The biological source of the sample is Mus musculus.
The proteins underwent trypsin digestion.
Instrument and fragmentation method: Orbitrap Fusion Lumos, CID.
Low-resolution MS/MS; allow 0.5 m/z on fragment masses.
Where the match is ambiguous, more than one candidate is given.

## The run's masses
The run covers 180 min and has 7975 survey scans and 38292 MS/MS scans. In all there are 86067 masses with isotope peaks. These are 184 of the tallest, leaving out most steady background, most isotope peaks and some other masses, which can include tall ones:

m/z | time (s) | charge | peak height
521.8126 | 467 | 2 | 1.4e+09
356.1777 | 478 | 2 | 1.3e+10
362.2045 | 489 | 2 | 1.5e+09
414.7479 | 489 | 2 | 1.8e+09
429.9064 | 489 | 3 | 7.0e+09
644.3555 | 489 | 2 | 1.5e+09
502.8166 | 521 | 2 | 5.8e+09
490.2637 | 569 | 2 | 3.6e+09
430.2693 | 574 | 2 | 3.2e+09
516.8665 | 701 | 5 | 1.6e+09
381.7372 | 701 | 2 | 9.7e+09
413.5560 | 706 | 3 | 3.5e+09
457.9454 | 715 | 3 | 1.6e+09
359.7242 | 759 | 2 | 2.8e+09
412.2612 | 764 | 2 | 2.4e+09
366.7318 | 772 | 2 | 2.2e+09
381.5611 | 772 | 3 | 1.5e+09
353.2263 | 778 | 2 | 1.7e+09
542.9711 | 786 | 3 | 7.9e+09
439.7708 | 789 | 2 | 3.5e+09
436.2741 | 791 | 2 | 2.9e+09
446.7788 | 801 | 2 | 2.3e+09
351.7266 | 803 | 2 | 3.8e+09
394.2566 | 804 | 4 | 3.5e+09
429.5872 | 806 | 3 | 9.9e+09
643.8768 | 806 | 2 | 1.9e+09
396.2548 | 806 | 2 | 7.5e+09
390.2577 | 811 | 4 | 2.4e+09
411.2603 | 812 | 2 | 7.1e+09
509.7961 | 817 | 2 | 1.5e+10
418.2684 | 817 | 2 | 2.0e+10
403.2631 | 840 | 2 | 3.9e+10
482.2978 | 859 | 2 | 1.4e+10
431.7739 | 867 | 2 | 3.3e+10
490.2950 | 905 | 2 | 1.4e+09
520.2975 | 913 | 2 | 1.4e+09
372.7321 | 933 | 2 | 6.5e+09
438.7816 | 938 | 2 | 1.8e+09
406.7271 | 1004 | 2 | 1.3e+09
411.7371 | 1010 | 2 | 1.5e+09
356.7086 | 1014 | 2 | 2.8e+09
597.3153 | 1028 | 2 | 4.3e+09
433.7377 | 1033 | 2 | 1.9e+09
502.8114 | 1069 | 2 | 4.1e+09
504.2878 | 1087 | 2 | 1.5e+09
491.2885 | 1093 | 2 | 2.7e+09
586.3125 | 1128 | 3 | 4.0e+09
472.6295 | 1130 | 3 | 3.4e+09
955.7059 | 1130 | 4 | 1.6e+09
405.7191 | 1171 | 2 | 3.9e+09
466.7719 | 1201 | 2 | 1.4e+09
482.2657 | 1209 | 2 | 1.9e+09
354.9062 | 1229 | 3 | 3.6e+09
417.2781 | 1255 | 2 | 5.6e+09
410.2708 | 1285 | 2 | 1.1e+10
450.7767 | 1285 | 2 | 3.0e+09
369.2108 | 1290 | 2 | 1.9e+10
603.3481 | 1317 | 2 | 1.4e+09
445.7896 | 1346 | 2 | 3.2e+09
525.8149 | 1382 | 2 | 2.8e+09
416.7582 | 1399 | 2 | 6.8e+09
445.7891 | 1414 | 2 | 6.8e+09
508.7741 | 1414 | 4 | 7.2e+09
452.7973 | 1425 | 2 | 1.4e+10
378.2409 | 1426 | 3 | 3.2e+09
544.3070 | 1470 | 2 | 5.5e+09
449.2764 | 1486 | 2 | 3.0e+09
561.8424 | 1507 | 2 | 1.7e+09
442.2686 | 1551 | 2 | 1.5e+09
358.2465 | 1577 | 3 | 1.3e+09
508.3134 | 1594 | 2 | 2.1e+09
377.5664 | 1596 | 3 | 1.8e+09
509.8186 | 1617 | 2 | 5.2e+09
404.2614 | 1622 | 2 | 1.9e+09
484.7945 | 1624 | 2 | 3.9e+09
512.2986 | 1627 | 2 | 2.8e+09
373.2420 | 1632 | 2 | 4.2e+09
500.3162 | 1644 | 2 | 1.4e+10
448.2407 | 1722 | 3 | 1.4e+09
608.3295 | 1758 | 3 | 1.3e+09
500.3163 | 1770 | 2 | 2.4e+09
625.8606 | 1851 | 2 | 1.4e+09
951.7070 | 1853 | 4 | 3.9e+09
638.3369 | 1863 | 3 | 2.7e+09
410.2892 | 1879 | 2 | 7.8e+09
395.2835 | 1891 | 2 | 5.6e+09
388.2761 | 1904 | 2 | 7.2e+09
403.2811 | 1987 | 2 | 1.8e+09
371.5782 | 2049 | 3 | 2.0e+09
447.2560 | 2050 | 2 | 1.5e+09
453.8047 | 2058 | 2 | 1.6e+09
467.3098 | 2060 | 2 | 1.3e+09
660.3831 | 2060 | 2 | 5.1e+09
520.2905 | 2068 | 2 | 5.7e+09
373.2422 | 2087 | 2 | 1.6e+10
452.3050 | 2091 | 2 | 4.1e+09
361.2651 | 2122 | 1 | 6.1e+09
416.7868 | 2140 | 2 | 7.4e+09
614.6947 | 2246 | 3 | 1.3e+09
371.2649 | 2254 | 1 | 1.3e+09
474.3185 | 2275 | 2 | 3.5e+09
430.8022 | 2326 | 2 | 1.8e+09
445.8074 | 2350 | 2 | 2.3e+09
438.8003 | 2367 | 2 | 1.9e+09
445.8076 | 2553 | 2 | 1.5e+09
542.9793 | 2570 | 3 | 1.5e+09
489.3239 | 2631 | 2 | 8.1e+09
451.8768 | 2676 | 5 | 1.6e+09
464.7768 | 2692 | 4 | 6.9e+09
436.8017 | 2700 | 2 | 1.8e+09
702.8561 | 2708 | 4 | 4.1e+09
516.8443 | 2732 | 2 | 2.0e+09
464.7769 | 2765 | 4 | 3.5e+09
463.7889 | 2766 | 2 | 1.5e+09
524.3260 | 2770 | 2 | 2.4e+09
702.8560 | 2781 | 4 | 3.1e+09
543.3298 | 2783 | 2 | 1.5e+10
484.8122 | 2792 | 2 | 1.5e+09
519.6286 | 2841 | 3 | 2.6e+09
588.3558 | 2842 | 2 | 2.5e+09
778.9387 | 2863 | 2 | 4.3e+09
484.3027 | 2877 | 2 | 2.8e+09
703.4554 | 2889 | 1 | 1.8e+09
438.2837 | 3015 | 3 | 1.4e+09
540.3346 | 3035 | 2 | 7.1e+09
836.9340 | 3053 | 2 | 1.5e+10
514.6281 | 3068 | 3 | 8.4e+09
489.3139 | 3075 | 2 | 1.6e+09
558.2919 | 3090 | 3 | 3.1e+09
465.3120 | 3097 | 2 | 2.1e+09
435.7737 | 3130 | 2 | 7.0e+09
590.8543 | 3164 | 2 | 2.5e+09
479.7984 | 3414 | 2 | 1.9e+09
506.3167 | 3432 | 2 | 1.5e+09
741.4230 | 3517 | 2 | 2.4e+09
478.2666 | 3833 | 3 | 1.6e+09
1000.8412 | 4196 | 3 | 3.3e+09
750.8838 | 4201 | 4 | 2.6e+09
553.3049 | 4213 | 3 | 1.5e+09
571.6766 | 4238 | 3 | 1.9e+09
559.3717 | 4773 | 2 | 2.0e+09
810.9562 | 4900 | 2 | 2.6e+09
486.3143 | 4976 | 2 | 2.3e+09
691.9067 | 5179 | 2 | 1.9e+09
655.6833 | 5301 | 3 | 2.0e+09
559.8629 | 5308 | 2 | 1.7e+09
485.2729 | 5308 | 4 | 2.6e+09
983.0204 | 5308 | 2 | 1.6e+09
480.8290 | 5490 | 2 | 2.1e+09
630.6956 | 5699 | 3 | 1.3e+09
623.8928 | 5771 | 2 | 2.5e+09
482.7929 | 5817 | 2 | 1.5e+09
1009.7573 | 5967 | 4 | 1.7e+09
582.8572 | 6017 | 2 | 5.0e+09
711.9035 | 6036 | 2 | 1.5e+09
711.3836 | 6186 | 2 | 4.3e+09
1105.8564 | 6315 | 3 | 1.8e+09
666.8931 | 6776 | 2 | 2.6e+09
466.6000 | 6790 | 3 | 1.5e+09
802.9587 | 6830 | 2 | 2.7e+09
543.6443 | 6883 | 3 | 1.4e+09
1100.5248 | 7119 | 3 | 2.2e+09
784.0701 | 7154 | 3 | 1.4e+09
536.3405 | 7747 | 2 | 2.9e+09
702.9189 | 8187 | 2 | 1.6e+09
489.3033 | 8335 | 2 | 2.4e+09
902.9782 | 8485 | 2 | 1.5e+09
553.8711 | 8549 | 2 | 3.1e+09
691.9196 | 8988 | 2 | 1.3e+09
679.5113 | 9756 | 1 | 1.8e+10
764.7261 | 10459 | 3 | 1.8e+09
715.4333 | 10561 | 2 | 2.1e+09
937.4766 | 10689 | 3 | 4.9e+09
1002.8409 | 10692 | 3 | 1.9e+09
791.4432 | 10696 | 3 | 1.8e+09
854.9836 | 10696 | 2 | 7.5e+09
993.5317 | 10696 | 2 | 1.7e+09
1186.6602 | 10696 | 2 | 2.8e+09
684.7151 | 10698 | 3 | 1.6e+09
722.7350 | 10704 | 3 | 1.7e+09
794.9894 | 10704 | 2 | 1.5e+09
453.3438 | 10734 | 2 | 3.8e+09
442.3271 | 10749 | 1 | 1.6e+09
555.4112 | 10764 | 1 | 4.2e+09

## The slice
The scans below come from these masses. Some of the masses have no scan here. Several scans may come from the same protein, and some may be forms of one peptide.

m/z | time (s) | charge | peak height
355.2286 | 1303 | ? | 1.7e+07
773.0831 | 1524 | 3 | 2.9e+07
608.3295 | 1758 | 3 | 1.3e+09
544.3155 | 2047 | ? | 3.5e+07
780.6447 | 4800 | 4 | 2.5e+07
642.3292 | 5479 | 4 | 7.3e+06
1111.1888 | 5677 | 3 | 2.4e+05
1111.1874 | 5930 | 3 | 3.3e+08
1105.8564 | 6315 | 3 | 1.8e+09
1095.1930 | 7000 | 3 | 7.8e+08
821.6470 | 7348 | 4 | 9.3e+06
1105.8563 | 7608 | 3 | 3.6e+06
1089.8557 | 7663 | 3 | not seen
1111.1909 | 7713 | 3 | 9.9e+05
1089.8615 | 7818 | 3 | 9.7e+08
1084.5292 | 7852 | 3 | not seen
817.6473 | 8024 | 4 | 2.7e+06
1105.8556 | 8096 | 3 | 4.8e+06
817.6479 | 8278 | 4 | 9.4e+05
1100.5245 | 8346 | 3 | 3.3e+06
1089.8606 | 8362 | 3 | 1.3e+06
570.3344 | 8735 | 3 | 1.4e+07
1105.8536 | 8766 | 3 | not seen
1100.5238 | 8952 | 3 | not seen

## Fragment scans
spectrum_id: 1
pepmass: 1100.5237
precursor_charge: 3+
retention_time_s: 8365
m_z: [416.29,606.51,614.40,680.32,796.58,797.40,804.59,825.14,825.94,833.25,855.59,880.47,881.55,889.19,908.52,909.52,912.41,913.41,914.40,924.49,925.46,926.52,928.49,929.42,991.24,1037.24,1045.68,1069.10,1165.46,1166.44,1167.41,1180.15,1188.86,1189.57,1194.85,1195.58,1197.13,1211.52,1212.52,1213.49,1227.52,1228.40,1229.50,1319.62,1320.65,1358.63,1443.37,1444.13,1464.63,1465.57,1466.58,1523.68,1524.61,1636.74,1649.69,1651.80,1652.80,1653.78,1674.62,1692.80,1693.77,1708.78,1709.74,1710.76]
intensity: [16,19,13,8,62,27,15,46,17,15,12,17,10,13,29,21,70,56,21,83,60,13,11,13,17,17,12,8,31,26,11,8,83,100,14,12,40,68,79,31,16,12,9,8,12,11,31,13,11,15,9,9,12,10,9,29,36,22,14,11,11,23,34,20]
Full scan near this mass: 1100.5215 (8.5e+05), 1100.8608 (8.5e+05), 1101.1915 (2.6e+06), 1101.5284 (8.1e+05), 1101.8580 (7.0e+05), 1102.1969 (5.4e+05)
Labelled peaks: 606.51: y13++, 614.40: y6, 796.58: y17++, 825.14: y18++, 889.19: y19++, 908.52: b8, 909.52: b8 isotope, 912.41: y10, 991.24: y21++, 1194.85: b23++, 1211.52: y13, 1319.62: b12, 1358.63: b13-H2O, 1523.68: b14, 1651.80: b15, 1652.80: b15 isotope, 1708.78: b16
Leading candidate: [TMT6plex]-GLP[Oxidation]GPP[Oxidation]GAP[Oxidation]GP[Oxidation]QGFQGPPGEP[Oxidation]GEPGGSGPMGPR
ID confidence: speculative
Next best: [TMT6plex]-GLP[Oxidation]GP[Oxidation]P[Oxidation]GAP[Oxidation]GPQGFQGPPGEP[Oxidation]GEPGGSGPMGPR - speculative
The peaks do not settle the modification site.
From: Collagen alpha-1(I) chain (Col1a1, P11087), if the peptide is right

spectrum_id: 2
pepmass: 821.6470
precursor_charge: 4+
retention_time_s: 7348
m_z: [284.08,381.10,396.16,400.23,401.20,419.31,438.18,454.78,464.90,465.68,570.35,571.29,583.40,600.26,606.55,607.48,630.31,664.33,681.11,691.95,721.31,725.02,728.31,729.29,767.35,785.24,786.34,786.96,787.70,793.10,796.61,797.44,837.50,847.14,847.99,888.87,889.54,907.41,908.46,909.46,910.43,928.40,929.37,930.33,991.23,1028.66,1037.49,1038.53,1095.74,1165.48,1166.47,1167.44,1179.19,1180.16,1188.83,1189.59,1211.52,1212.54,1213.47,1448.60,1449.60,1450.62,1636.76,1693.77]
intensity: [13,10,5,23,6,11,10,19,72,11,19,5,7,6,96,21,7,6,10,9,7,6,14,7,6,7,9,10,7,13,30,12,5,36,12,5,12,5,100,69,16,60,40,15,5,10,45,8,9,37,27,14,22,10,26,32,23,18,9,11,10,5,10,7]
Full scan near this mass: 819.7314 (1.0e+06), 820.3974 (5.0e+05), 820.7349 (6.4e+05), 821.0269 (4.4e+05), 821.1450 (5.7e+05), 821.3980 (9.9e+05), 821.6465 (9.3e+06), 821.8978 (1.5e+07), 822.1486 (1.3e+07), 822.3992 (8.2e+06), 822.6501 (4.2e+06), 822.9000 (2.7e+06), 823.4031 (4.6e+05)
Labelled peaks: 400.23: b2, 401.20: b2 isotope, 419.31: b7++, 454.78: b8++, 464.90: y10++, 570.35: b4, 571.29: b4 isotope, 606.55: y13++, 796.61: y17++, 837.50: b7, 847.14: b16++, 888.87: y19++, 908.46: b8, 909.46: b8 isotope, 928.40: y10, 929.37: y10 isotope, 991.23: y21++, 1037.49: b20++, 1188.83: y25++, 1211.52: y13, 1212.54: y13 isotope
Leading candidate: [TMT6plex]-GLP[Oxidation]GPP[Oxidation]GAP[Oxidation]GPQGFQGPPGEPGEP[Oxidation]GGSGPMGPR
ID confidence: speculative
Next best: [TMT6plex]-GLP[Oxidation]GPP[Oxidation]GAP[Oxidation]GPQGFQGPPGEPGEPGGSGPM[Oxidation]GPR - speculative
The peaks do not settle the modification site.
From: Collagen alpha-1(I) chain (Col1a1, P11087), if the peptide is right

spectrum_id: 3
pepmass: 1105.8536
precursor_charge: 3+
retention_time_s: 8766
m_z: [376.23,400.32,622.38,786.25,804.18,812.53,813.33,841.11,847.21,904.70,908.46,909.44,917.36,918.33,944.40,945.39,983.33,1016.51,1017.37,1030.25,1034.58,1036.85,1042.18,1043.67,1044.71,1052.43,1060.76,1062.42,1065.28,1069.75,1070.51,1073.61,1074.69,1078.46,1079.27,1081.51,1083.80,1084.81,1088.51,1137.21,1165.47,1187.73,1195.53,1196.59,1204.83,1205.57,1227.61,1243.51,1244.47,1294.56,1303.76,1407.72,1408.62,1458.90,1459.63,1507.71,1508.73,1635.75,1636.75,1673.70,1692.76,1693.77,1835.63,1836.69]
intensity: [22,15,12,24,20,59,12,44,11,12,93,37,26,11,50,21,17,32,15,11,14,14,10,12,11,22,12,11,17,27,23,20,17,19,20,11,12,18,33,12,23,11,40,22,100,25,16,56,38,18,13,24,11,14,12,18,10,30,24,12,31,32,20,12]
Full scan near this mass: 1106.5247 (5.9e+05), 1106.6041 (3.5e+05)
Labelled peaks: 400.32: b2, 622.38: y13++, 812.53: y17++, 841.11: y18++, 847.21: b16++, 904.70: y19++, 908.46: b8, 909.44: b8 isotope, 944.40: y10, 945.39: y10 isotope, 1036.85: b20++, 1078.46: b10, 1195.53: y25-H2O++, 1204.83: y25++, 1243.51: y13, 1244.47: y13 isotope, 1303.76: b12, 1458.90: y31++, 1507.71: b14, 1508.73: b14 isotope, 1635.75: b15, 1636.75: b15 isotope, 1692.76: b16, 1693.77: b16 isotope
Leading candidate: [TMT6plex]-GLP[Oxidation]GPP[Oxidation]GAP[Oxidation]GPQGFQGPPGEP[Oxidation]GEP[Oxidation]GGSGPMGP[Oxidation]R
ID confidence: speculative
From: Collagen alpha-1(I) chain (Col1a1, P11087), if the peptide is right

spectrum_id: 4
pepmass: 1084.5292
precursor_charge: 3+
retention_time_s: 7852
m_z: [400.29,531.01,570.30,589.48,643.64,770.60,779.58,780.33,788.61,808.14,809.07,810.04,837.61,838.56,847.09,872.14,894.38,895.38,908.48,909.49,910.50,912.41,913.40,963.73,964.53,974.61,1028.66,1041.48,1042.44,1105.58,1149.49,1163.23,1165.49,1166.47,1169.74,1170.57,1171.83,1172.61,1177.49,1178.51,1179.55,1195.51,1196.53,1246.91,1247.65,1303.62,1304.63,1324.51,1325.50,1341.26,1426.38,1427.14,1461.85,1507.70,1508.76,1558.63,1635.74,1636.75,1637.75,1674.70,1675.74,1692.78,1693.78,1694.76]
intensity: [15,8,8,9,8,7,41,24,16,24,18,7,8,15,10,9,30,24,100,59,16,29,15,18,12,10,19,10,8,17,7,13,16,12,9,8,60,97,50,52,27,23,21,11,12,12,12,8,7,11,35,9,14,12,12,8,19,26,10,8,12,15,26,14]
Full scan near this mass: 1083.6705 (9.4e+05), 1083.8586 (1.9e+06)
Labelled peaks: 400.29: b2, 570.30: b4, 779.58: y17-H2O++, 780.33: b6, 788.61: y17++, 837.61: b7, 894.38: y10-H2O, 908.48: b8, 909.49: b8 isotope, 912.41: y10, 913.40: y10 isotope, 1041.48: y11, 1042.44: y11 isotope, 1172.61: y25++, 1177.49: y13-H2O, 1178.51: y13-NH3, 1179.55: y13-NH3 isotope, 1195.51: y13, 1196.53: y13 isotope, 1247.65: b25++, 1324.51: y14, 1325.50: y14 isotope, 1426.38: y31++, 1558.63: y17-NH3
Leading candidate: [TMT6plex]-GLP[Oxidation]GPP[Oxidation]GAPGPQGFQGPPGEPGEPGGSGPMGPR
ID confidence: speculative
From: Collagen alpha-1(I) chain (Col1a1, P11087), if the peptide is right

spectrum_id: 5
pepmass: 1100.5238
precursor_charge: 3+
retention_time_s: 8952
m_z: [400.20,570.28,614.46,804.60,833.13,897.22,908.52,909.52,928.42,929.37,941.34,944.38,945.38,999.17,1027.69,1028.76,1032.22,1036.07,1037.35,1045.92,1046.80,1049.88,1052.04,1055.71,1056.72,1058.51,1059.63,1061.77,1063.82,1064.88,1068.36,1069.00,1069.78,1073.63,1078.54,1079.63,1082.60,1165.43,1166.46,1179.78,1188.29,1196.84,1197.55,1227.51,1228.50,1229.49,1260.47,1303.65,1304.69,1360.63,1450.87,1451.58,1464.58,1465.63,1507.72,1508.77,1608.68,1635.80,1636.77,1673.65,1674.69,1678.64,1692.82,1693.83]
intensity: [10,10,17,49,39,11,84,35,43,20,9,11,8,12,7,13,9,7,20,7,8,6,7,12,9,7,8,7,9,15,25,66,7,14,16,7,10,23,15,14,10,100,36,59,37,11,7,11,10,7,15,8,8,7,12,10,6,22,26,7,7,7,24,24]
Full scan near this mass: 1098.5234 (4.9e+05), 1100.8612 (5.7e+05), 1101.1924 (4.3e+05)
Labelled peaks: 400.20: b2, 570.28: b4, 614.46: y13++ or y6, 804.60: y17++, 833.13: y18++, 897.22: y19++, 908.52: b8, 909.52: b8 isotope, 928.42: y10, 929.37: y10 isotope, 944.38: b18++, 999.17: y21++, 1037.35: b20++, 1078.54: b10, 1079.63: b10 isotope, 1196.84: y25++, 1227.51: y13, 1228.50: y13 isotope, 1260.47: y27++, 1303.65: b12, 1304.69: b12 isotope, 1360.63: b13, 1450.87: y31++, 1507.72: b14, 1508.77: b14 isotope, 1635.80: b15, 1636.77: b15 isotope, 1692.82: b16, 1693.83: b16 isotope
Leading candidate: [TMT6plex]-GLP[Oxidation]GPP[Oxidation]GAP[Oxidation]GPQGFQGPPGEP[Oxidation]GEP[Oxidation]GGSGPMGPR
ID confidence: speculative
From: Collagen alpha-1(I) chain (Col1a1, P11087), if the peptide is right

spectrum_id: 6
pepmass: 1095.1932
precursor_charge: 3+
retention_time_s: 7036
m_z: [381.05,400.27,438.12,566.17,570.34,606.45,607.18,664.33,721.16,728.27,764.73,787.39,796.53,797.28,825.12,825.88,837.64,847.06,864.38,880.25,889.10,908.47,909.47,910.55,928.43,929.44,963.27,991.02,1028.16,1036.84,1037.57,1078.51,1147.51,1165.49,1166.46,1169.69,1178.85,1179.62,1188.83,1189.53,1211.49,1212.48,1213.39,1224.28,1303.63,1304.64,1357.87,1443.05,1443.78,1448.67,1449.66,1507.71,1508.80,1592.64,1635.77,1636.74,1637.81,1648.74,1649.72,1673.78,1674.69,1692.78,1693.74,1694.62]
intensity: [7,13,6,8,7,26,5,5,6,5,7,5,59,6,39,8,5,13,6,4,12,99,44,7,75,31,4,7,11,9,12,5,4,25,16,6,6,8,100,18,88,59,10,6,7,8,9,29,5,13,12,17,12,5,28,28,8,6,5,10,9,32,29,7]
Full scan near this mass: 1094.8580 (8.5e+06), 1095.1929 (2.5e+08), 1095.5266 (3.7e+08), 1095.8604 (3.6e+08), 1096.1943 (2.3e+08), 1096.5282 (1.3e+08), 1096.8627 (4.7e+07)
Labelled peaks: 400.27: b2, 570.34: b4, 606.45: y13++, 787.39: y17-H2O++, 796.53: y17++, 825.12: y18++, 847.06: b16++, 889.10: y19++, 908.47: b8, 909.47: b8 isotope, 928.43: y10, 929.44: y10 isotope, 991.02: y21++, 1028.16: b20-H2O++, 1036.84: b20++, 1078.51: b10, 1169.69: b23-H2O++, 1179.62: y25-H2O++, 1188.83: y25++, 1211.49: y13, 1212.48: y13 isotope, 1224.28: y26++, 1303.63: b12, 1357.87: y29++, 1443.05: y31++, 1507.71: b14, 1508.80: b14 isotope, 1635.77: b15, 1636.74: b15 isotope, 1648.74: y18, 1649.72: y18 isotope, 1692.78: b16, 1693.74: b16 isotope
Leading candidate: [TMT6plex]-GLP[Oxidation]GPP[Oxidation]GAP[Oxidation]GPQGFQGPPGEPGEP[Oxidation]GGSGPMGPR
ID confidence: speculative
From: Collagen alpha-1(I) chain (Col1a1, P11087), if the peptide is right

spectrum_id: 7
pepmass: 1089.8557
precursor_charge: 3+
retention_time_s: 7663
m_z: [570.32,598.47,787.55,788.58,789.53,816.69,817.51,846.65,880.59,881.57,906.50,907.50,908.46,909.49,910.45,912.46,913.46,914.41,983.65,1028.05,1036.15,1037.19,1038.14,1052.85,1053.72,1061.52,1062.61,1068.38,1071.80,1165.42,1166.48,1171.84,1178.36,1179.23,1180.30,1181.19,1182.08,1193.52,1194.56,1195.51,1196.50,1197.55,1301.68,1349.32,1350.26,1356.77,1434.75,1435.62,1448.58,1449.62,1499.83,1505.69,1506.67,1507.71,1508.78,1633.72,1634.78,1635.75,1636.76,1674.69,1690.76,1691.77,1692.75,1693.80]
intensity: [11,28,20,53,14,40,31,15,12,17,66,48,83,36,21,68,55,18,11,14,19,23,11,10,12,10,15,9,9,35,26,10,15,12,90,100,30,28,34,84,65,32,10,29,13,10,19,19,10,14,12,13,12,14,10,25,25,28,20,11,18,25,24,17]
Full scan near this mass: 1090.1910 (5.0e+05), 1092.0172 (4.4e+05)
Labelled peaks: 570.32: b4, 598.47: y13++, 788.58: y17++, 816.69: y18++, 908.46: b8, 909.49: b8 isotope, 912.46: y10, 1028.05: b20-H2O++, 1037.19: b20++, 1178.36: b23++ or y13-NH3, 1180.30: y25++, 1195.51: y13, 1196.50: y13 isotope, 1434.75: y31++, 1507.71: b14, 1508.78: b14 isotope
Leading candidate: [TMT6plex]-GLP[Oxidation]GPP[Oxidation]GAP[Oxidation]GPQGFQGPPGEPGEPGGSGPMGPR
ID confidence: speculative
Next best: [TMT6plex]-GLP[Oxidation]GPP[Oxidation]GAPGP[Oxidation]QGFQGPPGEPGEPGGSGPMGPR - speculative
The peaks do not settle the modification site.
From: Collagen alpha-1(I) chain (Col1a1, P11087), if the peptide is right

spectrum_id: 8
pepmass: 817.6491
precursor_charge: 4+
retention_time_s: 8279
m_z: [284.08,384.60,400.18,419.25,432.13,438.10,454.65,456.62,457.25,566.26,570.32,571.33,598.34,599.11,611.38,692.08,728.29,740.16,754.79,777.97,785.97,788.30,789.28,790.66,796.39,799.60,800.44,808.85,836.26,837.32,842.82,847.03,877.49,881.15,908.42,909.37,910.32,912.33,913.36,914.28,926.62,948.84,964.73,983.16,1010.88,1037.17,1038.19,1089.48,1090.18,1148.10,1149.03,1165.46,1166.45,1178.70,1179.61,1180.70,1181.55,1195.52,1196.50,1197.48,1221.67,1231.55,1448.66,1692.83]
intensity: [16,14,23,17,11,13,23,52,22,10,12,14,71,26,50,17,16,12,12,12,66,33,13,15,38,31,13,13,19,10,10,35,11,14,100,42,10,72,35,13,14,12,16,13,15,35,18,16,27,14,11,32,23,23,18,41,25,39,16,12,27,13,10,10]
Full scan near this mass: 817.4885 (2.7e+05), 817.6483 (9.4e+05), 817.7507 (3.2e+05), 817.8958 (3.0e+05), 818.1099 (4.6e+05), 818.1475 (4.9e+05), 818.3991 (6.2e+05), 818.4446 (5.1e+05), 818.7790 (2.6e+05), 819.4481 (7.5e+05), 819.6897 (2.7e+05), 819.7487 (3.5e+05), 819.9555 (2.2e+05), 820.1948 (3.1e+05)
Labelled peaks: 400.18: b2, 456.62: y10++, 570.32: b4, 598.34: y13++, 740.16: y16++ or y8-H2O, 788.30: y17++, 847.03: b16++, 881.15: y19++, 908.42: b8, 909.37: b8 isotope, 912.33: y10, 913.36: y10 isotope, 983.16: y21++, 1037.17: b20++, 1178.70: b23++, 1180.70: y25++, 1195.52: y13, 1196.50: y13 isotope, 1692.83: b16
Leading candidate: [TMT6plex]-GLP[Oxidation]GPP[Oxidation]GAP[Oxidation]GPQGFQGPPGEPGEPGGSGPMGPR
ID confidence: speculative
From: Collagen alpha-1(I) chain (Col1a1, P11087), if the peptide is right

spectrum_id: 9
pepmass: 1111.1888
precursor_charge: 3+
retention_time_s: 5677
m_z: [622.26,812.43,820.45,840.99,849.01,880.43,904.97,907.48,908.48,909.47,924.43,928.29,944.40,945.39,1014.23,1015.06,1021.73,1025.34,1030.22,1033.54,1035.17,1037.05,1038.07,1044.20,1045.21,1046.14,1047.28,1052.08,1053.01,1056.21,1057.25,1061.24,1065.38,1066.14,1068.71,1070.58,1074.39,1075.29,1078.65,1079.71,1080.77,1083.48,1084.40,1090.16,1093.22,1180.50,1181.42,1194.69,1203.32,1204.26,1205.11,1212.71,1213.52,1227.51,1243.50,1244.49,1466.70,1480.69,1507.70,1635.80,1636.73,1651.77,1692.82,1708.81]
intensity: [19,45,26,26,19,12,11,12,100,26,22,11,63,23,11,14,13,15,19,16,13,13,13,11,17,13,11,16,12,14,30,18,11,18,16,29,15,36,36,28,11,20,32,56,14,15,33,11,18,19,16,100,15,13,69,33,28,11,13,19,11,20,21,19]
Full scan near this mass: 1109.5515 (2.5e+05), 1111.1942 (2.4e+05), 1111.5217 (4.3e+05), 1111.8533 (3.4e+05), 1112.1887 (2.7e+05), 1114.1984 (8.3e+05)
Labelled peaks: 622.26: y13++, 820.45: y17++, 849.01: y18++, 908.48: b8, 909.47: b8 isotope, 944.40: y10, 945.39: y10 isotope, 1015.06: y21++, 1045.21: b20++, 1078.65: b10, 1079.71: b10 isotope, 1194.69: b23++, 1212.71: y25++, 1243.50: y13, 1244.49: y13 isotope, 1466.70: y31++, 1507.70: b14, 1635.80: b15, 1636.73: b15 isotope, 1692.82: b16
Leading candidate: [TMT6plex]-GLP[Oxidation]GPP[Oxidation]GAP[Oxidation]GPQGFQGPP[Oxidation]GEP[Oxidation]GEPGGSGP[Oxidation]M[Oxidation]GPR
ID confidence: speculative
From: Collagen alpha-1(I) chain (Col1a1, P11087), if the peptide is right

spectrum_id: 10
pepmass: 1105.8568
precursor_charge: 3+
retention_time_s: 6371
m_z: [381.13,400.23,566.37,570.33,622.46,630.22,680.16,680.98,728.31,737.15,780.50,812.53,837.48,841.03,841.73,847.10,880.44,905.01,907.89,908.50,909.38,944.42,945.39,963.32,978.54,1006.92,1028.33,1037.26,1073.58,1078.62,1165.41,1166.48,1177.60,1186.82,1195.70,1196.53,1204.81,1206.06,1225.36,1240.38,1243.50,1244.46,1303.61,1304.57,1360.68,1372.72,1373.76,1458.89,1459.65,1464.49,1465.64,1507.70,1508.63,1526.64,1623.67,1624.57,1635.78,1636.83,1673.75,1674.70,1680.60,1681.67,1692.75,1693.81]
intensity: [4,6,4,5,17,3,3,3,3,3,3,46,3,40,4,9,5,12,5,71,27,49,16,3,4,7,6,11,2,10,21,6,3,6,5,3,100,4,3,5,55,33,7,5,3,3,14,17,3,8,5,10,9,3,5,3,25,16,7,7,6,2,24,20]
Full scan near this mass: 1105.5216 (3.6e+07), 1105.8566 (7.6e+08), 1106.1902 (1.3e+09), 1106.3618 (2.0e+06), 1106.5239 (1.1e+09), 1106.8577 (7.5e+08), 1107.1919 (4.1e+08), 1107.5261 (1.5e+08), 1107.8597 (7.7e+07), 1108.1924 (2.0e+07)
Labelled peaks: 400.23: b2, 570.33: b4, 622.46: y13++, 630.22: y6, 780.50: b6, 812.53: y17++, 837.48: b7, 841.03: y18++, 847.10: b16++, 880.44: a8, 905.01: y19++, 908.50: b8, 909.38: b8 isotope, 944.42: y10, 945.39: y10 isotope, 978.54: y20++, 1006.92: y21++, 1037.26: b20++, 1078.62: b10, 1177.60: b23-H2O++, 1204.81: y25++, 1243.50: y13, 1244.46: y13 isotope, 1303.61: b12, 1304.57: b12 isotope, 1360.68: b13, 1373.76: y29++, 1458.89: y31++, 1507.70: b14, 1508.63: b14 isotope, 1526.64: y16, 1623.67: y17, 1624.57: y17 isotope, 1635.78: b15, 1636.83: b15 isotope, 1680.60: y18, 1681.67: y18 isotope, 1692.75: b16, 1693.81: b16 isotope
Leading candidate: [TMT6plex]-GLP[Oxidation]GPP[Oxidation]GAP[Oxidation]GPQGFQGPPGEP[Oxidation]GEP[Oxidation]GGSGP[Oxidation]MGPR
ID confidence: tentative
Next best: [TMT6plex]-GLP[Oxidation]GP[Oxidation]PGAP[Oxidation]GPQGFQGPPGEP[Oxidation]GEP[Oxidation]GGSGPM[Oxidation]GPR - speculative
The peaks do not settle the modification site.
From: Collagen alpha-1(I) chain (Col1a1, P11087), if the peptide is right

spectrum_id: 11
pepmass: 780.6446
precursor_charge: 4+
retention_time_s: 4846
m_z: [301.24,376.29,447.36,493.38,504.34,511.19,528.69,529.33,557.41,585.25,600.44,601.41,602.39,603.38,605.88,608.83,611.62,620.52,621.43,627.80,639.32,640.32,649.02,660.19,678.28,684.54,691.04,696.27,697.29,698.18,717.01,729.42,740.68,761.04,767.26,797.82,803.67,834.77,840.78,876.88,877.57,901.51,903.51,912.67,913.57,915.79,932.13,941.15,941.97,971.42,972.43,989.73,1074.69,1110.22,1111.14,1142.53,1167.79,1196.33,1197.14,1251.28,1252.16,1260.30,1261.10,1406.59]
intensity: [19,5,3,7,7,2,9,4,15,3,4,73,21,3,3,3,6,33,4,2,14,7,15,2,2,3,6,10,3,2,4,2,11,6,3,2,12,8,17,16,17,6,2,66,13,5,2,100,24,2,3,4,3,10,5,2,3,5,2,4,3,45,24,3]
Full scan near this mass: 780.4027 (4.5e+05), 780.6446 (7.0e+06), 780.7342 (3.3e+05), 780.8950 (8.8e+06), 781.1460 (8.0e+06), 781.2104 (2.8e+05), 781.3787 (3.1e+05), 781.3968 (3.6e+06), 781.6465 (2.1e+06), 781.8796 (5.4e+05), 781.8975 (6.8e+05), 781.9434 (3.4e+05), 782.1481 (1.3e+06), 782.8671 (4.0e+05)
Labelled peaks: 301.24: y4++, 376.29: y1, 447.36: y2, 493.38: b8++, 504.34: y3, 528.69: b9++, 557.41: b10++, 601.41: y4, 602.39: y4 isotope, 605.88: b11++, 620.52: y11++, 649.02: y12++, 684.54: y13++, 691.04: b13++, 729.42: y5, 803.67: b16++, 876.88: b17++, 901.51: y7, 912.67: b18++, 941.15: b19++, 972.43: y8, 989.73: b20++, 1074.69: b22++, 1110.22: b23++, 1142.53: y10, 1167.79: b24++, 1196.33: b25++, 1260.30: b26++
Leading candidate: [TMT6plex]-GAP[Oxidation]GDRGEAGPP[Oxidation]GPAGFAGPP[Oxidation]GADGQPGAK[TMT6plex]
ID confidence: fair
From: Collagen alpha-1(I) chain (Col1a1, P11087), if the peptide is right

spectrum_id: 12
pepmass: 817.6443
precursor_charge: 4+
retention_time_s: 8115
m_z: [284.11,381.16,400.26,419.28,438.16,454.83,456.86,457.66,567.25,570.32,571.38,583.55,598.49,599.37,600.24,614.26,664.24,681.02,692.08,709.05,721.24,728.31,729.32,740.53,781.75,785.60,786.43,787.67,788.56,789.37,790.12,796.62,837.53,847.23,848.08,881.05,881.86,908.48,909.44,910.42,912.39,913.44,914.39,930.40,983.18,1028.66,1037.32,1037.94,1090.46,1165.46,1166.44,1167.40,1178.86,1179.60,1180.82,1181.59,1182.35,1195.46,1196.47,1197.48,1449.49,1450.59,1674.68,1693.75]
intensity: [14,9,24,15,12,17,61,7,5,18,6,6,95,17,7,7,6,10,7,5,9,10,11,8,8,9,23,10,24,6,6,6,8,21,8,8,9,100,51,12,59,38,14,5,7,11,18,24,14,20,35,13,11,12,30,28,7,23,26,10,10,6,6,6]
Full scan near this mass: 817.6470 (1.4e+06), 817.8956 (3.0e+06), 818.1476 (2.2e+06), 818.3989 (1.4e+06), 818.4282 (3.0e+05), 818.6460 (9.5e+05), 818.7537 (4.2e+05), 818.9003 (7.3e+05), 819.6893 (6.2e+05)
Labelled peaks: 400.26: b2, 419.28: b7++, 454.83: b8++, 456.86: y10++, 570.32: b4, 571.38: b4 isotope, 598.49: y13++, 614.26: y6, 681.02: b13++, 788.56: y17++, 837.53: b7, 847.23: b16++, 881.05: y19++, 908.48: b8, 909.44: b8 isotope, 912.39: y10, 913.44: y10 isotope, 983.18: y21++, 1037.32: b20++, 1037.94: y22-H2O++, 1178.86: b23++, 1180.82: y25++, 1195.46: y13
Leading candidate: [TMT6plex]-GLP[Oxidation]GPP[Oxidation]GAP[Oxidation]GPQGFQGPPGEPGEPGGSGPMGPR
ID confidence: speculative
From: Collagen alpha-1(I) chain (Col1a1, P11087), if the peptide is right

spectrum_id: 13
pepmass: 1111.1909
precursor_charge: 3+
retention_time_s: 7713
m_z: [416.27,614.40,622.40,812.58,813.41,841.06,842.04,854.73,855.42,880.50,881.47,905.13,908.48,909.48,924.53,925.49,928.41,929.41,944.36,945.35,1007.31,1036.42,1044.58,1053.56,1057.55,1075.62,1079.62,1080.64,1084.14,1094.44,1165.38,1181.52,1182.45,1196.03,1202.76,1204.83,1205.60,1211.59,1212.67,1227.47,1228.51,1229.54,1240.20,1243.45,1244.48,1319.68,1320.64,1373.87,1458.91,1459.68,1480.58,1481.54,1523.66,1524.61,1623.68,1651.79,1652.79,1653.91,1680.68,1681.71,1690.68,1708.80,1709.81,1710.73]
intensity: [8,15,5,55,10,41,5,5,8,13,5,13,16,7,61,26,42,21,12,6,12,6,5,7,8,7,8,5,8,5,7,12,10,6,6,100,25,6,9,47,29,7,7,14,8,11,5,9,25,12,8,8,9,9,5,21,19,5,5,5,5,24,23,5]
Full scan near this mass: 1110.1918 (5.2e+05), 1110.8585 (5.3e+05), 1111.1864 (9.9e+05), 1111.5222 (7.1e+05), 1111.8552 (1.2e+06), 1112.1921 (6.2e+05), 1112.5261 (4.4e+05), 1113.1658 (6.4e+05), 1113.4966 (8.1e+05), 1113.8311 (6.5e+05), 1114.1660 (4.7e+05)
Labelled peaks: 614.40: y6 or y13++, 812.58: y17++, 841.06: y18++, 855.42: b16++, 905.13: y19++, 924.53: b8, 925.49: b8 isotope, 928.41: y10, 929.41: y10 isotope, 1007.31: y21++, 1057.55: y11, 1094.44: b10, 1202.76: b23++, 1204.83: y25++, 1227.47: y13, 1228.51: y13 isotope, 1240.20: y26++, 1319.68: b12, 1320.64: b12 isotope, 1523.66: b14 or y32++, 1623.68: y17, 1651.79: b15, 1652.79: b15 isotope, 1680.68: y18, 1681.71: y18 isotope, 1708.80: b16, 1709.81: b16 isotope
Leading candidate: [TMT6plex]-GLP[Oxidation]GP[Oxidation]P[Oxidation]GAP[Oxidation]GPQGFQGPP[Oxidation]GEP[Oxidation]GEP[Oxidation]GGSGPMGPR
ID confidence: speculative
Next best: [TMT6plex]-GLP[Oxidation]GP[Oxidation]P[Oxidation]GAP[Oxidation]GPQGFQGPP[Oxidation]GEP[Oxidation]GEPGGSGPM[Oxidation]GPR - speculative
The peaks do not settle the modification site.
From: Collagen alpha-1(I) chain (Col1a1, P11087), if the peptide is right

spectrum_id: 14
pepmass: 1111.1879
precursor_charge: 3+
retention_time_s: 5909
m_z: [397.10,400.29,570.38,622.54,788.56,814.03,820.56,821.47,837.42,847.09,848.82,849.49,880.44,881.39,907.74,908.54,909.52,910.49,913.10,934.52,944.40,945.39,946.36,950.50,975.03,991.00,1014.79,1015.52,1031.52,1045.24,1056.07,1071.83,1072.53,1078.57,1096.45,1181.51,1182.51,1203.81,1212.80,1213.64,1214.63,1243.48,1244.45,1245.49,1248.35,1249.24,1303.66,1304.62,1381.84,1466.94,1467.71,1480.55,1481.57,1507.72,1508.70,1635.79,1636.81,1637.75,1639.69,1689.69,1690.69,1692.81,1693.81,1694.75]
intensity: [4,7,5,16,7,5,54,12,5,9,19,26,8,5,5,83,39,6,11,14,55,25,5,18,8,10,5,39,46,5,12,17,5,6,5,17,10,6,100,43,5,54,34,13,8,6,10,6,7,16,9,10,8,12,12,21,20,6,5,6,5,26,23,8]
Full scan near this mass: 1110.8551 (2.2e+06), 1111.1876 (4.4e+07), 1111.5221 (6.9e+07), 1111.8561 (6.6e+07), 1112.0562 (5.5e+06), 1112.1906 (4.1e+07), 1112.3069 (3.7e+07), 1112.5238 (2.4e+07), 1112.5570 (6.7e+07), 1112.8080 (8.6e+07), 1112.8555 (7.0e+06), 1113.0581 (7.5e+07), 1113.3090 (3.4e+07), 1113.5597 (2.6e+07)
Labelled peaks: 400.29: b2, 570.38: b4, 622.54: y13++, 820.56: y17++, 837.42: b7, 847.09: b16++, 848.82: y18++, 880.44: a8, 908.54: b8, 909.52: b8 isotope, 913.10: y19++, 944.40: y10, 945.39: y10 isotope, 1014.79: y21++, 1045.24: b20++, 1078.57: b10, 1212.80: y25++, 1243.48: y13, 1244.45: y13 isotope, 1248.35: y26++, 1303.66: b12, 1304.62: b12 isotope, 1381.84: y29++, 1466.94: y31++, 1507.72: b14, 1508.70: b14 isotope, 1635.79: b15, 1636.81: b15 isotope, 1639.69: y17, 1692.81: b16, 1693.81: b16 isotope
Leading candidate: [TMT6plex]-GLP[Oxidation]GPP[Oxidation]GAP[Oxidation]GPQGFQGPP[Oxidation]GEP[Oxidation]GEP[Oxidation]GGSGPM[Oxidation]GPR
ID confidence: tentative
From: Collagen alpha-1(I) chain (Col1a1, P11087), if the peptide is right

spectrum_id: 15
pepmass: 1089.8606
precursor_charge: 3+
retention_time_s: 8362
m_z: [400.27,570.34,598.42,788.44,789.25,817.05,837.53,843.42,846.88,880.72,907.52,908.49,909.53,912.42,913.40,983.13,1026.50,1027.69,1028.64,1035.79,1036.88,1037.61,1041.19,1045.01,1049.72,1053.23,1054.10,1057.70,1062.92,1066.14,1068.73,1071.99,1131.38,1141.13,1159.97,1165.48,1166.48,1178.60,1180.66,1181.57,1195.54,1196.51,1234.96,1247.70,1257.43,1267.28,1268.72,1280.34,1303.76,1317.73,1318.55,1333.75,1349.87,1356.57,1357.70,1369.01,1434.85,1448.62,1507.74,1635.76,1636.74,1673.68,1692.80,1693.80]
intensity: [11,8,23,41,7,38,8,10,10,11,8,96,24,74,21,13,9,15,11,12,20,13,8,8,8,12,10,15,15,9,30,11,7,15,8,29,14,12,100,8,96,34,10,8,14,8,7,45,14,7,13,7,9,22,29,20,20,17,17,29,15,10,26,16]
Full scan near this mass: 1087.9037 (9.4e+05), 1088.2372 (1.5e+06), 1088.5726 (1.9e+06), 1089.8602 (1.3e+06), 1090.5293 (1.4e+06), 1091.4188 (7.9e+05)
Labelled peaks: 400.27: b2, 570.34: b4, 598.42: y13++, 788.44: y17++, 817.05: y18++, 837.53: b7, 846.88: b16++, 908.49: b8, 909.53: b8 isotope, 912.42: y10, 913.40: y10 isotope, 983.13: y21++, 1036.88: b20++, 1178.60: b23++ or y13-NH3, 1180.66: y25++, 1195.54: y13, 1196.51: y13 isotope, 1303.76: b12, 1349.87: y29++, 1356.57: b28++, 1434.85: y31++, 1507.74: b14, 1635.76: b15, 1636.74: b15 isotope, 1692.80: b16, 1693.80: b16 isotope
Leading candidate: [TMT6plex]-GLP[Oxidation]GPP[Oxidation]GAP[Oxidation]GPQGFQGPPGEPGEPGGSGPMGPR
ID confidence: speculative
Next best: [TMT6plex]-GLP[Oxidation]GPP[Oxidation]GAPGP[Oxidation]QGFQGPPGEPGEPGGSGPMGPR - speculative
The peaks do not settle the modification site.
From: Collagen alpha-1(I) chain (Col1a1, P11087), if the peptide is right

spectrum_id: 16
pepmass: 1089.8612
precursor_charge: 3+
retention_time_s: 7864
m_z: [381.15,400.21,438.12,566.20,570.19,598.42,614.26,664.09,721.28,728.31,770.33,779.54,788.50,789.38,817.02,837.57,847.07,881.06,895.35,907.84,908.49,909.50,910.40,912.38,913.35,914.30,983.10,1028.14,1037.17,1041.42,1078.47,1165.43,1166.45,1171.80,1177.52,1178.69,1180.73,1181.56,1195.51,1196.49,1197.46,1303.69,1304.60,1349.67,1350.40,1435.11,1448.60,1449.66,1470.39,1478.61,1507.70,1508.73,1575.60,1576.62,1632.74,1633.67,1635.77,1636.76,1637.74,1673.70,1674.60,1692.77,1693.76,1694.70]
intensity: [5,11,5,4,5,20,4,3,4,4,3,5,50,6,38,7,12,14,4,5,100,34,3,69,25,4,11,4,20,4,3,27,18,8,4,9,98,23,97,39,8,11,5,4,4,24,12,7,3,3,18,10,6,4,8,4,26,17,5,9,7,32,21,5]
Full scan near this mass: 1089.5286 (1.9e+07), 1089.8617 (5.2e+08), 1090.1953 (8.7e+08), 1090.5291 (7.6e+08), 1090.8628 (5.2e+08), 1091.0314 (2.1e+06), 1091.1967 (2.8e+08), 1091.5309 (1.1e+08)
Labelled peaks: 400.21: b2, 570.19: b4, 598.42: y13++, 614.26: y6, 788.50: y17++, 817.02: y18++, 847.07: b16++, 881.06: y19++, 908.49: b8, 909.50: b8 isotope, 912.38: y10, 913.35: y10 isotope, 983.10: y21++, 1028.14: b20-H2O++, 1037.17: b20++, 1041.42: y11, 1078.47: b10, 1177.52: y13-H2O, 1178.69: b23++, 1180.73: y25++, 1195.51: y13, 1196.49: y13 isotope, 1303.69: b12, 1304.60: b12 isotope, 1349.67: y29++, 1435.11: y31++, 1470.39: b30++, 1478.61: y16, 1507.70: b14, 1508.73: b14 isotope, 1575.60: y17, 1576.62: y17 isotope, 1632.74: y18, 1633.67: y18 isotope, 1635.77: b15, 1636.76: b15 isotope, 1692.77: b16, 1693.76: b16 isotope
Leading candidate: [TMT6plex]-GLP[Oxidation]GPP[Oxidation]GAP[Oxidation]GPQGFQGPPGEPGEPGGSGPMGPR
ID confidence: speculative
From: Collagen alpha-1(I) chain (Col1a1, P11087), if the peptide is right

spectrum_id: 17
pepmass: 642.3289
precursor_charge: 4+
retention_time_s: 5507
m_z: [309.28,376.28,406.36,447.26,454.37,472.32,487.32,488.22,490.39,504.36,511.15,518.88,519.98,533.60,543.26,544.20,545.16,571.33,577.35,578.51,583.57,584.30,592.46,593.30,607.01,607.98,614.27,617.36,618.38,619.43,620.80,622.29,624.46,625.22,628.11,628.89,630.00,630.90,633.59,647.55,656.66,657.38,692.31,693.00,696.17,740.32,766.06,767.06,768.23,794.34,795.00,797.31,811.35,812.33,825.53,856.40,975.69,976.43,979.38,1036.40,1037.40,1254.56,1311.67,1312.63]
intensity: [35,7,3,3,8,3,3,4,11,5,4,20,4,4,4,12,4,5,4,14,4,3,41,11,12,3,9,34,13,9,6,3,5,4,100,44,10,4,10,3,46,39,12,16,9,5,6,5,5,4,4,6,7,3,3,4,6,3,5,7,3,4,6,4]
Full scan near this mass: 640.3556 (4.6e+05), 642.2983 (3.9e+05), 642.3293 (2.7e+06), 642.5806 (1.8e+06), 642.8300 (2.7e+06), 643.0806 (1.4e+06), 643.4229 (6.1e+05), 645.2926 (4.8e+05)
Labelled peaks: 309.28: y4++, 376.28: y1, 447.26: y2, 490.39: b9++, 504.36: y3, 518.88: b10++, 544.20: b4, 545.16: b4 isotope, 592.46: b11++, 617.36: y4, 618.38: y4 isotope, 628.11: b12++, 656.66: y12++ or b13++, 692.31: y13++, 766.06: y14++, 811.35: b7, 812.33: b7 isotope, 825.53: b17++, 979.38: b9, 1036.40: b10, 1037.40: b10 isotope, 1254.56: b12, 1311.67: b13
Leading candidate: [TMT6plex]-GEAGPP[Oxidation]GPAGFAGPP[Oxidation]GADGQP[Oxidation]GAK[TMT6plex]
ID confidence: tentative
Next best: [TMT6plex]-GEAGPP[Oxidation]GPAGFAGP[Oxidation]PGADGQP[Oxidation]GAK[TMT6plex] - speculative; [TMT6plex]-GEAGP[Oxidation]PGPAGFAGPP[Oxidation]GADGQP[Oxidation]GAK[TMT6plex] - speculative
The peaks do not settle the modification site.
From: Collagen alpha-1(I) chain (Col1a1, P11087), if the peptide is right

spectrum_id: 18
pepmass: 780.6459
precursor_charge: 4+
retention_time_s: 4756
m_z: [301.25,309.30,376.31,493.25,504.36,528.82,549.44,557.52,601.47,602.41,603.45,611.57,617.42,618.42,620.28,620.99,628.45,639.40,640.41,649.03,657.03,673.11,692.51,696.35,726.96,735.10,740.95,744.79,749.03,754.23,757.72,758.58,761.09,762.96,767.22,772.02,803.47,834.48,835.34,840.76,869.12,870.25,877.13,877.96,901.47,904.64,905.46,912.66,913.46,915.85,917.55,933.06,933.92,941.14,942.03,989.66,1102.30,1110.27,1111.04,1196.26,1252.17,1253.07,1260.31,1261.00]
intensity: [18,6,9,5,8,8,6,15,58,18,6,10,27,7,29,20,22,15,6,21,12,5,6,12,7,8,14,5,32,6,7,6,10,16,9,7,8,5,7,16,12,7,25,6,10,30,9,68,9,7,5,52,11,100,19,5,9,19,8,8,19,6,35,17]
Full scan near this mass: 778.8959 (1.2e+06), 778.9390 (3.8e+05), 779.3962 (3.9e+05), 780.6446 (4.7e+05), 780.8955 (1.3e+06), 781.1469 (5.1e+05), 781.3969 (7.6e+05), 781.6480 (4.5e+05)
Labelled peaks: 301.25: y4++, 376.31: y1, 493.25: b8++, 504.36: y3, 528.82: b9++, 557.52: b10++, 601.47: y4, 602.41: y4 isotope, 620.28: y11++, 649.03: y12++, 803.47: b16++, 877.13: b17++, 901.47: y7, 912.66: b18++, 941.14: b19++, 989.66: b20++, 1110.27: b23++, 1196.26: b25++, 1260.31: b26++
Leading candidate: [TMT6plex]-GAP[Oxidation]GDRGEAGPP[Oxidation]GPAGFAGPP[Oxidation]GADGQPGAK[TMT6plex]
ID confidence: speculative
From: Collagen alpha-1(I) chain (Col1a1, P11087), if the peptide is right

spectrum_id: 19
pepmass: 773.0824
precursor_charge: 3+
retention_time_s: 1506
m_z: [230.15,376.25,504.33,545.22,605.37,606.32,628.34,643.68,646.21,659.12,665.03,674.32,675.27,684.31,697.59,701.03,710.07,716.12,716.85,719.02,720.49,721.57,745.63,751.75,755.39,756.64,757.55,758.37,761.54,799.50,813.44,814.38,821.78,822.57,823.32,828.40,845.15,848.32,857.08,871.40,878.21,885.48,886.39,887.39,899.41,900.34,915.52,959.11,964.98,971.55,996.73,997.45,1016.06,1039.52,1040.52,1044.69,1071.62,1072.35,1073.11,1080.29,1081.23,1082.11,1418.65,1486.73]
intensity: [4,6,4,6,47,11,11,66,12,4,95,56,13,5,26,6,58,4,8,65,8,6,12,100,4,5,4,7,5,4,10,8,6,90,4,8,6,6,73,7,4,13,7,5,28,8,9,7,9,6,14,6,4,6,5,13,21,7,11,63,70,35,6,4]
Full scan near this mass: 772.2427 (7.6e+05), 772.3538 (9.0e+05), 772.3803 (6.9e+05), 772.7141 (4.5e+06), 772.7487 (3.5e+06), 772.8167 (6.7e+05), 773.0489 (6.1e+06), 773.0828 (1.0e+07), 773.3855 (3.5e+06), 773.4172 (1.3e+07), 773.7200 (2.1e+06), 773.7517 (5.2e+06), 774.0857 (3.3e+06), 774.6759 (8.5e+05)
Labelled peaks: 376.25: y1, 504.33: y3, 545.22: b4, 605.37: y4, 606.32: y4 isotope, 646.21: a5, 674.32: b5, 675.27: b5 isotope, 701.03: y10-H2O++, 710.07: y10++, 720.49: y5, 745.63: y11++, 799.50: b13++, 813.44: y13-H2O++, 822.57: y13++, 828.40: b7, 857.08: b14++, 871.40: a8, 899.41: b8, 900.34: b8 isotope, 915.52: y15++, 959.11: y16++, 971.55: b17++, 1016.06: y17++, 1418.65: y10
Leading candidate: [TMT6plex]-GNSGEPGAP[Oxidation]GNK[TMT6plex]GDTGAK[TMT6plex]
ID confidence: fair
From: Collagen alpha-1(I) chain (Col1a1, P11087), if the peptide is right

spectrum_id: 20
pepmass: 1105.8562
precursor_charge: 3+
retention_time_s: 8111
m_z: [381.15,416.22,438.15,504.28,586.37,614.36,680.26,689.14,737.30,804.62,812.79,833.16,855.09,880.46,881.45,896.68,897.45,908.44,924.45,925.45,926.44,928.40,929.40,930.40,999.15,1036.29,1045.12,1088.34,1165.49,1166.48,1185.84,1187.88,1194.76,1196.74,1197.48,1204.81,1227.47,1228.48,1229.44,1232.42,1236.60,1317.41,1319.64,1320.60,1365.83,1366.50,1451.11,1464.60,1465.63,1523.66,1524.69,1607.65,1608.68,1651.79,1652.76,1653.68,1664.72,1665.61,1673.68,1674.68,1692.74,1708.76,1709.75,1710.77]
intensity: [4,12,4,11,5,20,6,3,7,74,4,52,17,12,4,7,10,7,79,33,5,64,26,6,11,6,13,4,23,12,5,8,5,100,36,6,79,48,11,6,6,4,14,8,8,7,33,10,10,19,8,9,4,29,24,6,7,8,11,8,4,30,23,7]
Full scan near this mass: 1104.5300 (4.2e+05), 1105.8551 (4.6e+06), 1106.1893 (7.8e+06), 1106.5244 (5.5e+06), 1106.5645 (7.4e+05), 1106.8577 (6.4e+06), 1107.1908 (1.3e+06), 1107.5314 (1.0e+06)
Labelled peaks: none
Leading candidate: not identified

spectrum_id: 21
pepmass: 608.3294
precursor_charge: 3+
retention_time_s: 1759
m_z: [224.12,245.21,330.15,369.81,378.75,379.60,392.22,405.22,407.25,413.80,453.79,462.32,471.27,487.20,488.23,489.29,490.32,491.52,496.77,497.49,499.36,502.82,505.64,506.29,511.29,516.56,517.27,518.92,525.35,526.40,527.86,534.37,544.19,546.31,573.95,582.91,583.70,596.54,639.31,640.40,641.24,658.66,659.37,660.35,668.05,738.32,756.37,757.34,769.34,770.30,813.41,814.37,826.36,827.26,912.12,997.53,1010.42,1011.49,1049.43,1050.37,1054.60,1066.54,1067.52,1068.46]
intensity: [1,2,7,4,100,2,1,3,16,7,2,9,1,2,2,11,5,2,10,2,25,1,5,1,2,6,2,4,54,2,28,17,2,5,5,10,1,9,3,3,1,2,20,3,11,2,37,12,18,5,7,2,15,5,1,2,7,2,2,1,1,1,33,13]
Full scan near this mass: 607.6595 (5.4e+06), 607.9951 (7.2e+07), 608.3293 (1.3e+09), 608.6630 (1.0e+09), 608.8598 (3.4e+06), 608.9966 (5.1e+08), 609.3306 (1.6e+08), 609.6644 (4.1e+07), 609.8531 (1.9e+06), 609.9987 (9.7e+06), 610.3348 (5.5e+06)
Labelled peaks: 245.21: y2++, 330.15: y4++, 378.75: y5++, 407.25: y6++, 413.80: b7++, 462.32: b8++, 489.29: y2, 496.77: b9-H2O++, 499.36: y8++, 505.64: b9++, 518.92: y9-H2O++, 525.35: b10-H2O++, 527.86: y9++, 534.37: b10++, 544.19: b4, 546.31: y3, 573.95: b11-H2O++, 582.91: b11++ or y10-H2O++, 639.31: b12++, 640.40: y11++, 659.37: y4, 660.35: y4 isotope, 668.05: b13++, 756.37: y5, 757.34: y5 isotope, 769.34: b6, 770.30: b6 isotope, 813.41: y6, 814.37: y6 isotope, 826.36: b7, 827.26: b7 isotope, 997.53: y8, 1010.42: b9, 1011.49: b9 isotope, 1067.52: b10, 1068.46: b10 isotope
Leading candidate: [TMT6plex]-GP[Oxidation]SGPQGPSGPP[Oxidation]GP[Oxidation]K[TMT6plex]
ID confidence: fair
From: Collagen alpha-1(I) chain (Col1a1, P11087), if the peptide is right

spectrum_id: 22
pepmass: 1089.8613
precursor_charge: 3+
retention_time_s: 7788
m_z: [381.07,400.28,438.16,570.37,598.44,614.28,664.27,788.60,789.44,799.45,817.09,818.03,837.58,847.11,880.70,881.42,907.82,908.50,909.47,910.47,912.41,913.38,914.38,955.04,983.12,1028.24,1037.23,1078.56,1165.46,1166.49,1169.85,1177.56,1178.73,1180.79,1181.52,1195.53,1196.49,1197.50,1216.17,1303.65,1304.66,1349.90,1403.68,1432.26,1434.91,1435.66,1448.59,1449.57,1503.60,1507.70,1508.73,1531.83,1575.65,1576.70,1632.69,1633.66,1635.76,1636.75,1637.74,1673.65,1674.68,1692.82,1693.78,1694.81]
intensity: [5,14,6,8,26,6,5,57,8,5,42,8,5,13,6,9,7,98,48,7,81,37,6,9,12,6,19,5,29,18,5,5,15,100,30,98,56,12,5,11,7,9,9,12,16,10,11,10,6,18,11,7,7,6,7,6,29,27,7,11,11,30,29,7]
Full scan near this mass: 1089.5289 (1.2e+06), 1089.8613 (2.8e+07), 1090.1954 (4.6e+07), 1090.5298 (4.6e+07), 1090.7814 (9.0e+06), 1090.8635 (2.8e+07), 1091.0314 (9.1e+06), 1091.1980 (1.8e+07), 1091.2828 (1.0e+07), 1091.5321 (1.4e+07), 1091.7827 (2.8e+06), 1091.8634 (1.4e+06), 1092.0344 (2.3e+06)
Labelled peaks: 400.28: b2, 570.37: b4, 598.44: y13++, 614.28: y6, 788.60: y17++, 817.09: y18++, 837.58: b7, 847.11: b16++, 908.50: b8, 909.47: b8 isotope, 912.41: y10, 913.38: y10 isotope, 983.12: y21++, 1037.23: b20++, 1078.56: b10, 1177.56: y13-H2O, 1178.73: b23++, 1180.79: y25++, 1195.53: y13, 1196.49: y13 isotope, 1216.17: y26++, 1303.65: b12, 1304.66: b12 isotope, 1349.90: y29++, 1434.91: y31++, 1507.70: b14, 1508.73: b14 isotope, 1575.65: y17, 1576.70: y17 isotope, 1632.69: y18, 1633.66: y18 isotope, 1635.76: b15, 1636.75: b15 isotope, 1692.82: b16, 1693.78: b16 isotope
Leading candidate: [TMT6plex]-GLP[Oxidation]GPP[Oxidation]GAP[Oxidation]GPQGFQGPPGEPGEPGGSGPMGPR
ID confidence: speculative
From: Collagen alpha-1(I) chain (Col1a1, P11087), if the peptide is right

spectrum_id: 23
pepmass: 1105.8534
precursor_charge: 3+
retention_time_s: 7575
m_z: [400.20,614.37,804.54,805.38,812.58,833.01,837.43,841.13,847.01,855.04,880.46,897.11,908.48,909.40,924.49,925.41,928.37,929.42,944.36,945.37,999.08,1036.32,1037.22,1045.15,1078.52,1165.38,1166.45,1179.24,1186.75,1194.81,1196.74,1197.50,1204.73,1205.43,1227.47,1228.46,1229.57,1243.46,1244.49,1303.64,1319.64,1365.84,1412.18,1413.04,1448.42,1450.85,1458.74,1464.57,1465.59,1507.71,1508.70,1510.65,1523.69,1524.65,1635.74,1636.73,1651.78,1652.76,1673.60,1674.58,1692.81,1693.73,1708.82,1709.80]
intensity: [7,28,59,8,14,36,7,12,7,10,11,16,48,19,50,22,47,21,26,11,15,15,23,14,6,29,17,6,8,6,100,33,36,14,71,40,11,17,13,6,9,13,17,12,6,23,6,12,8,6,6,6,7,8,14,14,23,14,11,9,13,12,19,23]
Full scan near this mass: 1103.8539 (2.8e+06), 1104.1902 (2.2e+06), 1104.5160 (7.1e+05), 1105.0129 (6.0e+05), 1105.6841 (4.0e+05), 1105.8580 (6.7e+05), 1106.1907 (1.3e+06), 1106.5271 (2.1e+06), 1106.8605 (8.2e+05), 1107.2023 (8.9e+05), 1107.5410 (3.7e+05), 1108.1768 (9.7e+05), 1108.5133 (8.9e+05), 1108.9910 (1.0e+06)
Labelled peaks: 400.20: b2, 614.37: y13++, 804.54: y17++, 833.01: y18++, 837.43: b7, 855.04: b16++, 880.46: a8, 897.11: y19++, 908.48: b8, 909.40: b8 isotope, 928.37: y10, 929.42: y10 isotope, 999.08: y21++, 1045.15: b20++, 1078.52: b10, 1194.81: b23++, 1204.73: y25++, 1227.47: y13, 1228.46: y13 isotope, 1243.46: b24++, 1319.64: b12, 1458.74: y31++, 1510.65: y16, 1523.69: b14, 1651.78: b15, 1652.76: b15 isotope, 1708.82: b16, 1709.80: b16 isotope
Leading candidate: [TMT6plex]-GLP[Oxidation]GPP[Oxidation]GAP[Oxidation]GP[Oxidation]QGFQGPPGEP[Oxidation]GEPGGSGP[Oxidation]MGPR
ID confidence: speculative
Next best: [TMT6plex]-GLP[Oxidation]GP[Oxidation]P[Oxidation]GAPGP[Oxidation]QGFQGPPGEP[Oxidation]GEP[Oxidation]GGSGPMGPR - speculative
The peaks do not settle the modification site.
From: Collagen alpha-1(I) chain (Col1a1, P11087), if the peptide is right

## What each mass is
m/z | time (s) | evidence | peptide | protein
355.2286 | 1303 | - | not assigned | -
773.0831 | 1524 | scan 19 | [TMT6plex]-GNSGEPGAP[Oxidation]GNK[TMT6plex]GDTGAK[TMT6plex] (uncertain) | Col1a1, if the peptide is right
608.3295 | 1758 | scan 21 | [TMT6plex]-GP[Oxidation]SGPQGPSGPP[Oxidation]GP[Oxidation]K[TMT6plex] (uncertain) | Col1a1, if the peptide is right
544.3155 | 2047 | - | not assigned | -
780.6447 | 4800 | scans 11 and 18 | [TMT6plex]-GAP[Oxidation]GDRGEAGPP[Oxidation]GPAGFAGPP[Oxidation]GADGQPGAK[TMT6plex] (uncertain) | Col1a1, if the peptide is right
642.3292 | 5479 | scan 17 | [TMT6plex]-GEAGPP[Oxidation]GPAGFAGPP[Oxidation]GADGQP[Oxidation]GAK[TMT6plex] (uncertain) | Col1a1, if the peptide is right
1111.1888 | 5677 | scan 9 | [TMT6plex]-GLP[Oxidation]GPP[Oxidation]GAP[Oxidation]GPQGFQGPP[Oxidation]GEP[Oxidation]GEPGGSGP[Oxidation]M[Oxidation]GPR (only a guess) | Col1a1, if the peptide is right
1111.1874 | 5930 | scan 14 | [TMT6plex]-GLP[Oxidation]GPP[Oxidation]GAP[Oxidation]GPQGFQGPP[Oxidation]GEP[Oxidation]GEP[Oxidation]GGSGPM[Oxidation]GPR (only a guess) | Col1a1, if the peptide is right
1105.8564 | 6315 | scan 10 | [TMT6plex]-GLP[Oxidation]GPP[Oxidation]GAP[Oxidation]GPQGFQGPPGEP[Oxidation]GEP[Oxidation]GGSGP[Oxidation]MGPR (uncertain) | Col1a1, if the peptide is right
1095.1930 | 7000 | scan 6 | [TMT6plex]-GLP[Oxidation]GPP[Oxidation]GAP[Oxidation]GPQGFQGPPGEPGEP[Oxidation]GGSGPMGPR (only a guess) | Col1a1, if the peptide is right
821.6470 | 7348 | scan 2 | [TMT6plex]-GLP[Oxidation]GPP[Oxidation]GAP[Oxidation]GPQGFQGPPGEPGEP[Oxidation]GGSGPMGPR (only a guess) | Col1a1, if the peptide is right
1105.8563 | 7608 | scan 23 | [TMT6plex]-GLP[Oxidation]GPP[Oxidation]GAP[Oxidation]GP[Oxidation]QGFQGPPGEP[Oxidation]GEPGGSGP[Oxidation]MGPR (only a guess) | Col1a1, if the peptide is right
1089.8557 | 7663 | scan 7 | [TMT6plex]-GLP[Oxidation]GPP[Oxidation]GAP[Oxidation]GPQGFQGPPGEPGEPGGSGPMGPR (only a guess) | Col1a1, if the peptide is right
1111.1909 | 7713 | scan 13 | [TMT6plex]-GLP[Oxidation]GP[Oxidation]P[Oxidation]GAP[Oxidation]GPQGFQGPP[Oxidation]GEP[Oxidation]GEP[Oxidation]GGSGPMGPR (only a guess) | Col1a1, if the peptide is right
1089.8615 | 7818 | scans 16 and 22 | [TMT6plex]-GLP[Oxidation]GPP[Oxidation]GAP[Oxidation]GPQGFQGPPGEPGEPGGSGPMGPR (only a guess) | Col1a1, if the peptide is right
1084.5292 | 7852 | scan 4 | [TMT6plex]-GLP[Oxidation]GPP[Oxidation]GAPGPQGFQGPPGEPGEPGGSGPMGPR (only a guess) | Col1a1, if the peptide is right
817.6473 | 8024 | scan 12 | [TMT6plex]-GLP[Oxidation]GPP[Oxidation]GAP[Oxidation]GPQGFQGPPGEPGEPGGSGPMGPR (only a guess) | Col1a1, if the peptide is right
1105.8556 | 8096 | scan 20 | not assigned | -
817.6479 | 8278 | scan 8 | [TMT6plex]-GLP[Oxidation]GPP[Oxidation]GAP[Oxidation]GPQGFQGPPGEPGEPGGSGPMGPR (only a guess) | Col1a1, if the peptide is right
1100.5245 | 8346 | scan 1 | [TMT6plex]-GLP[Oxidation]GPP[Oxidation]GAP[Oxidation]GP[Oxidation]QGFQGPPGEP[Oxidation]GEPGGSGPMGPR (only a guess) | Col1a1, if the peptide is right
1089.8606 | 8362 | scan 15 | [TMT6plex]-GLP[Oxidation]GPP[Oxidation]GAP[Oxidation]GPQGFQGPPGEPGEPGGSGPMGPR (only a guess) | Col1a1, if the peptide is right
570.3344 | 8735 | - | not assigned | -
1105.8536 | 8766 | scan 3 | [TMT6plex]-GLP[Oxidation]GPP[Oxidation]GAP[Oxidation]GPQGFQGPPGEP[Oxidation]GEP[Oxidation]GGSGPMGP[Oxidation]R (only a guess) | Col1a1, if the peptide is right
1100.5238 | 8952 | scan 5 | [TMT6plex]-GLP[Oxidation]GPP[Oxidation]GAP[Oxidation]GPQGFQGPPGEP[Oxidation]GEP[Oxidation]GGSGPMGPR (only a guess) | Col1a1, if the peptide is right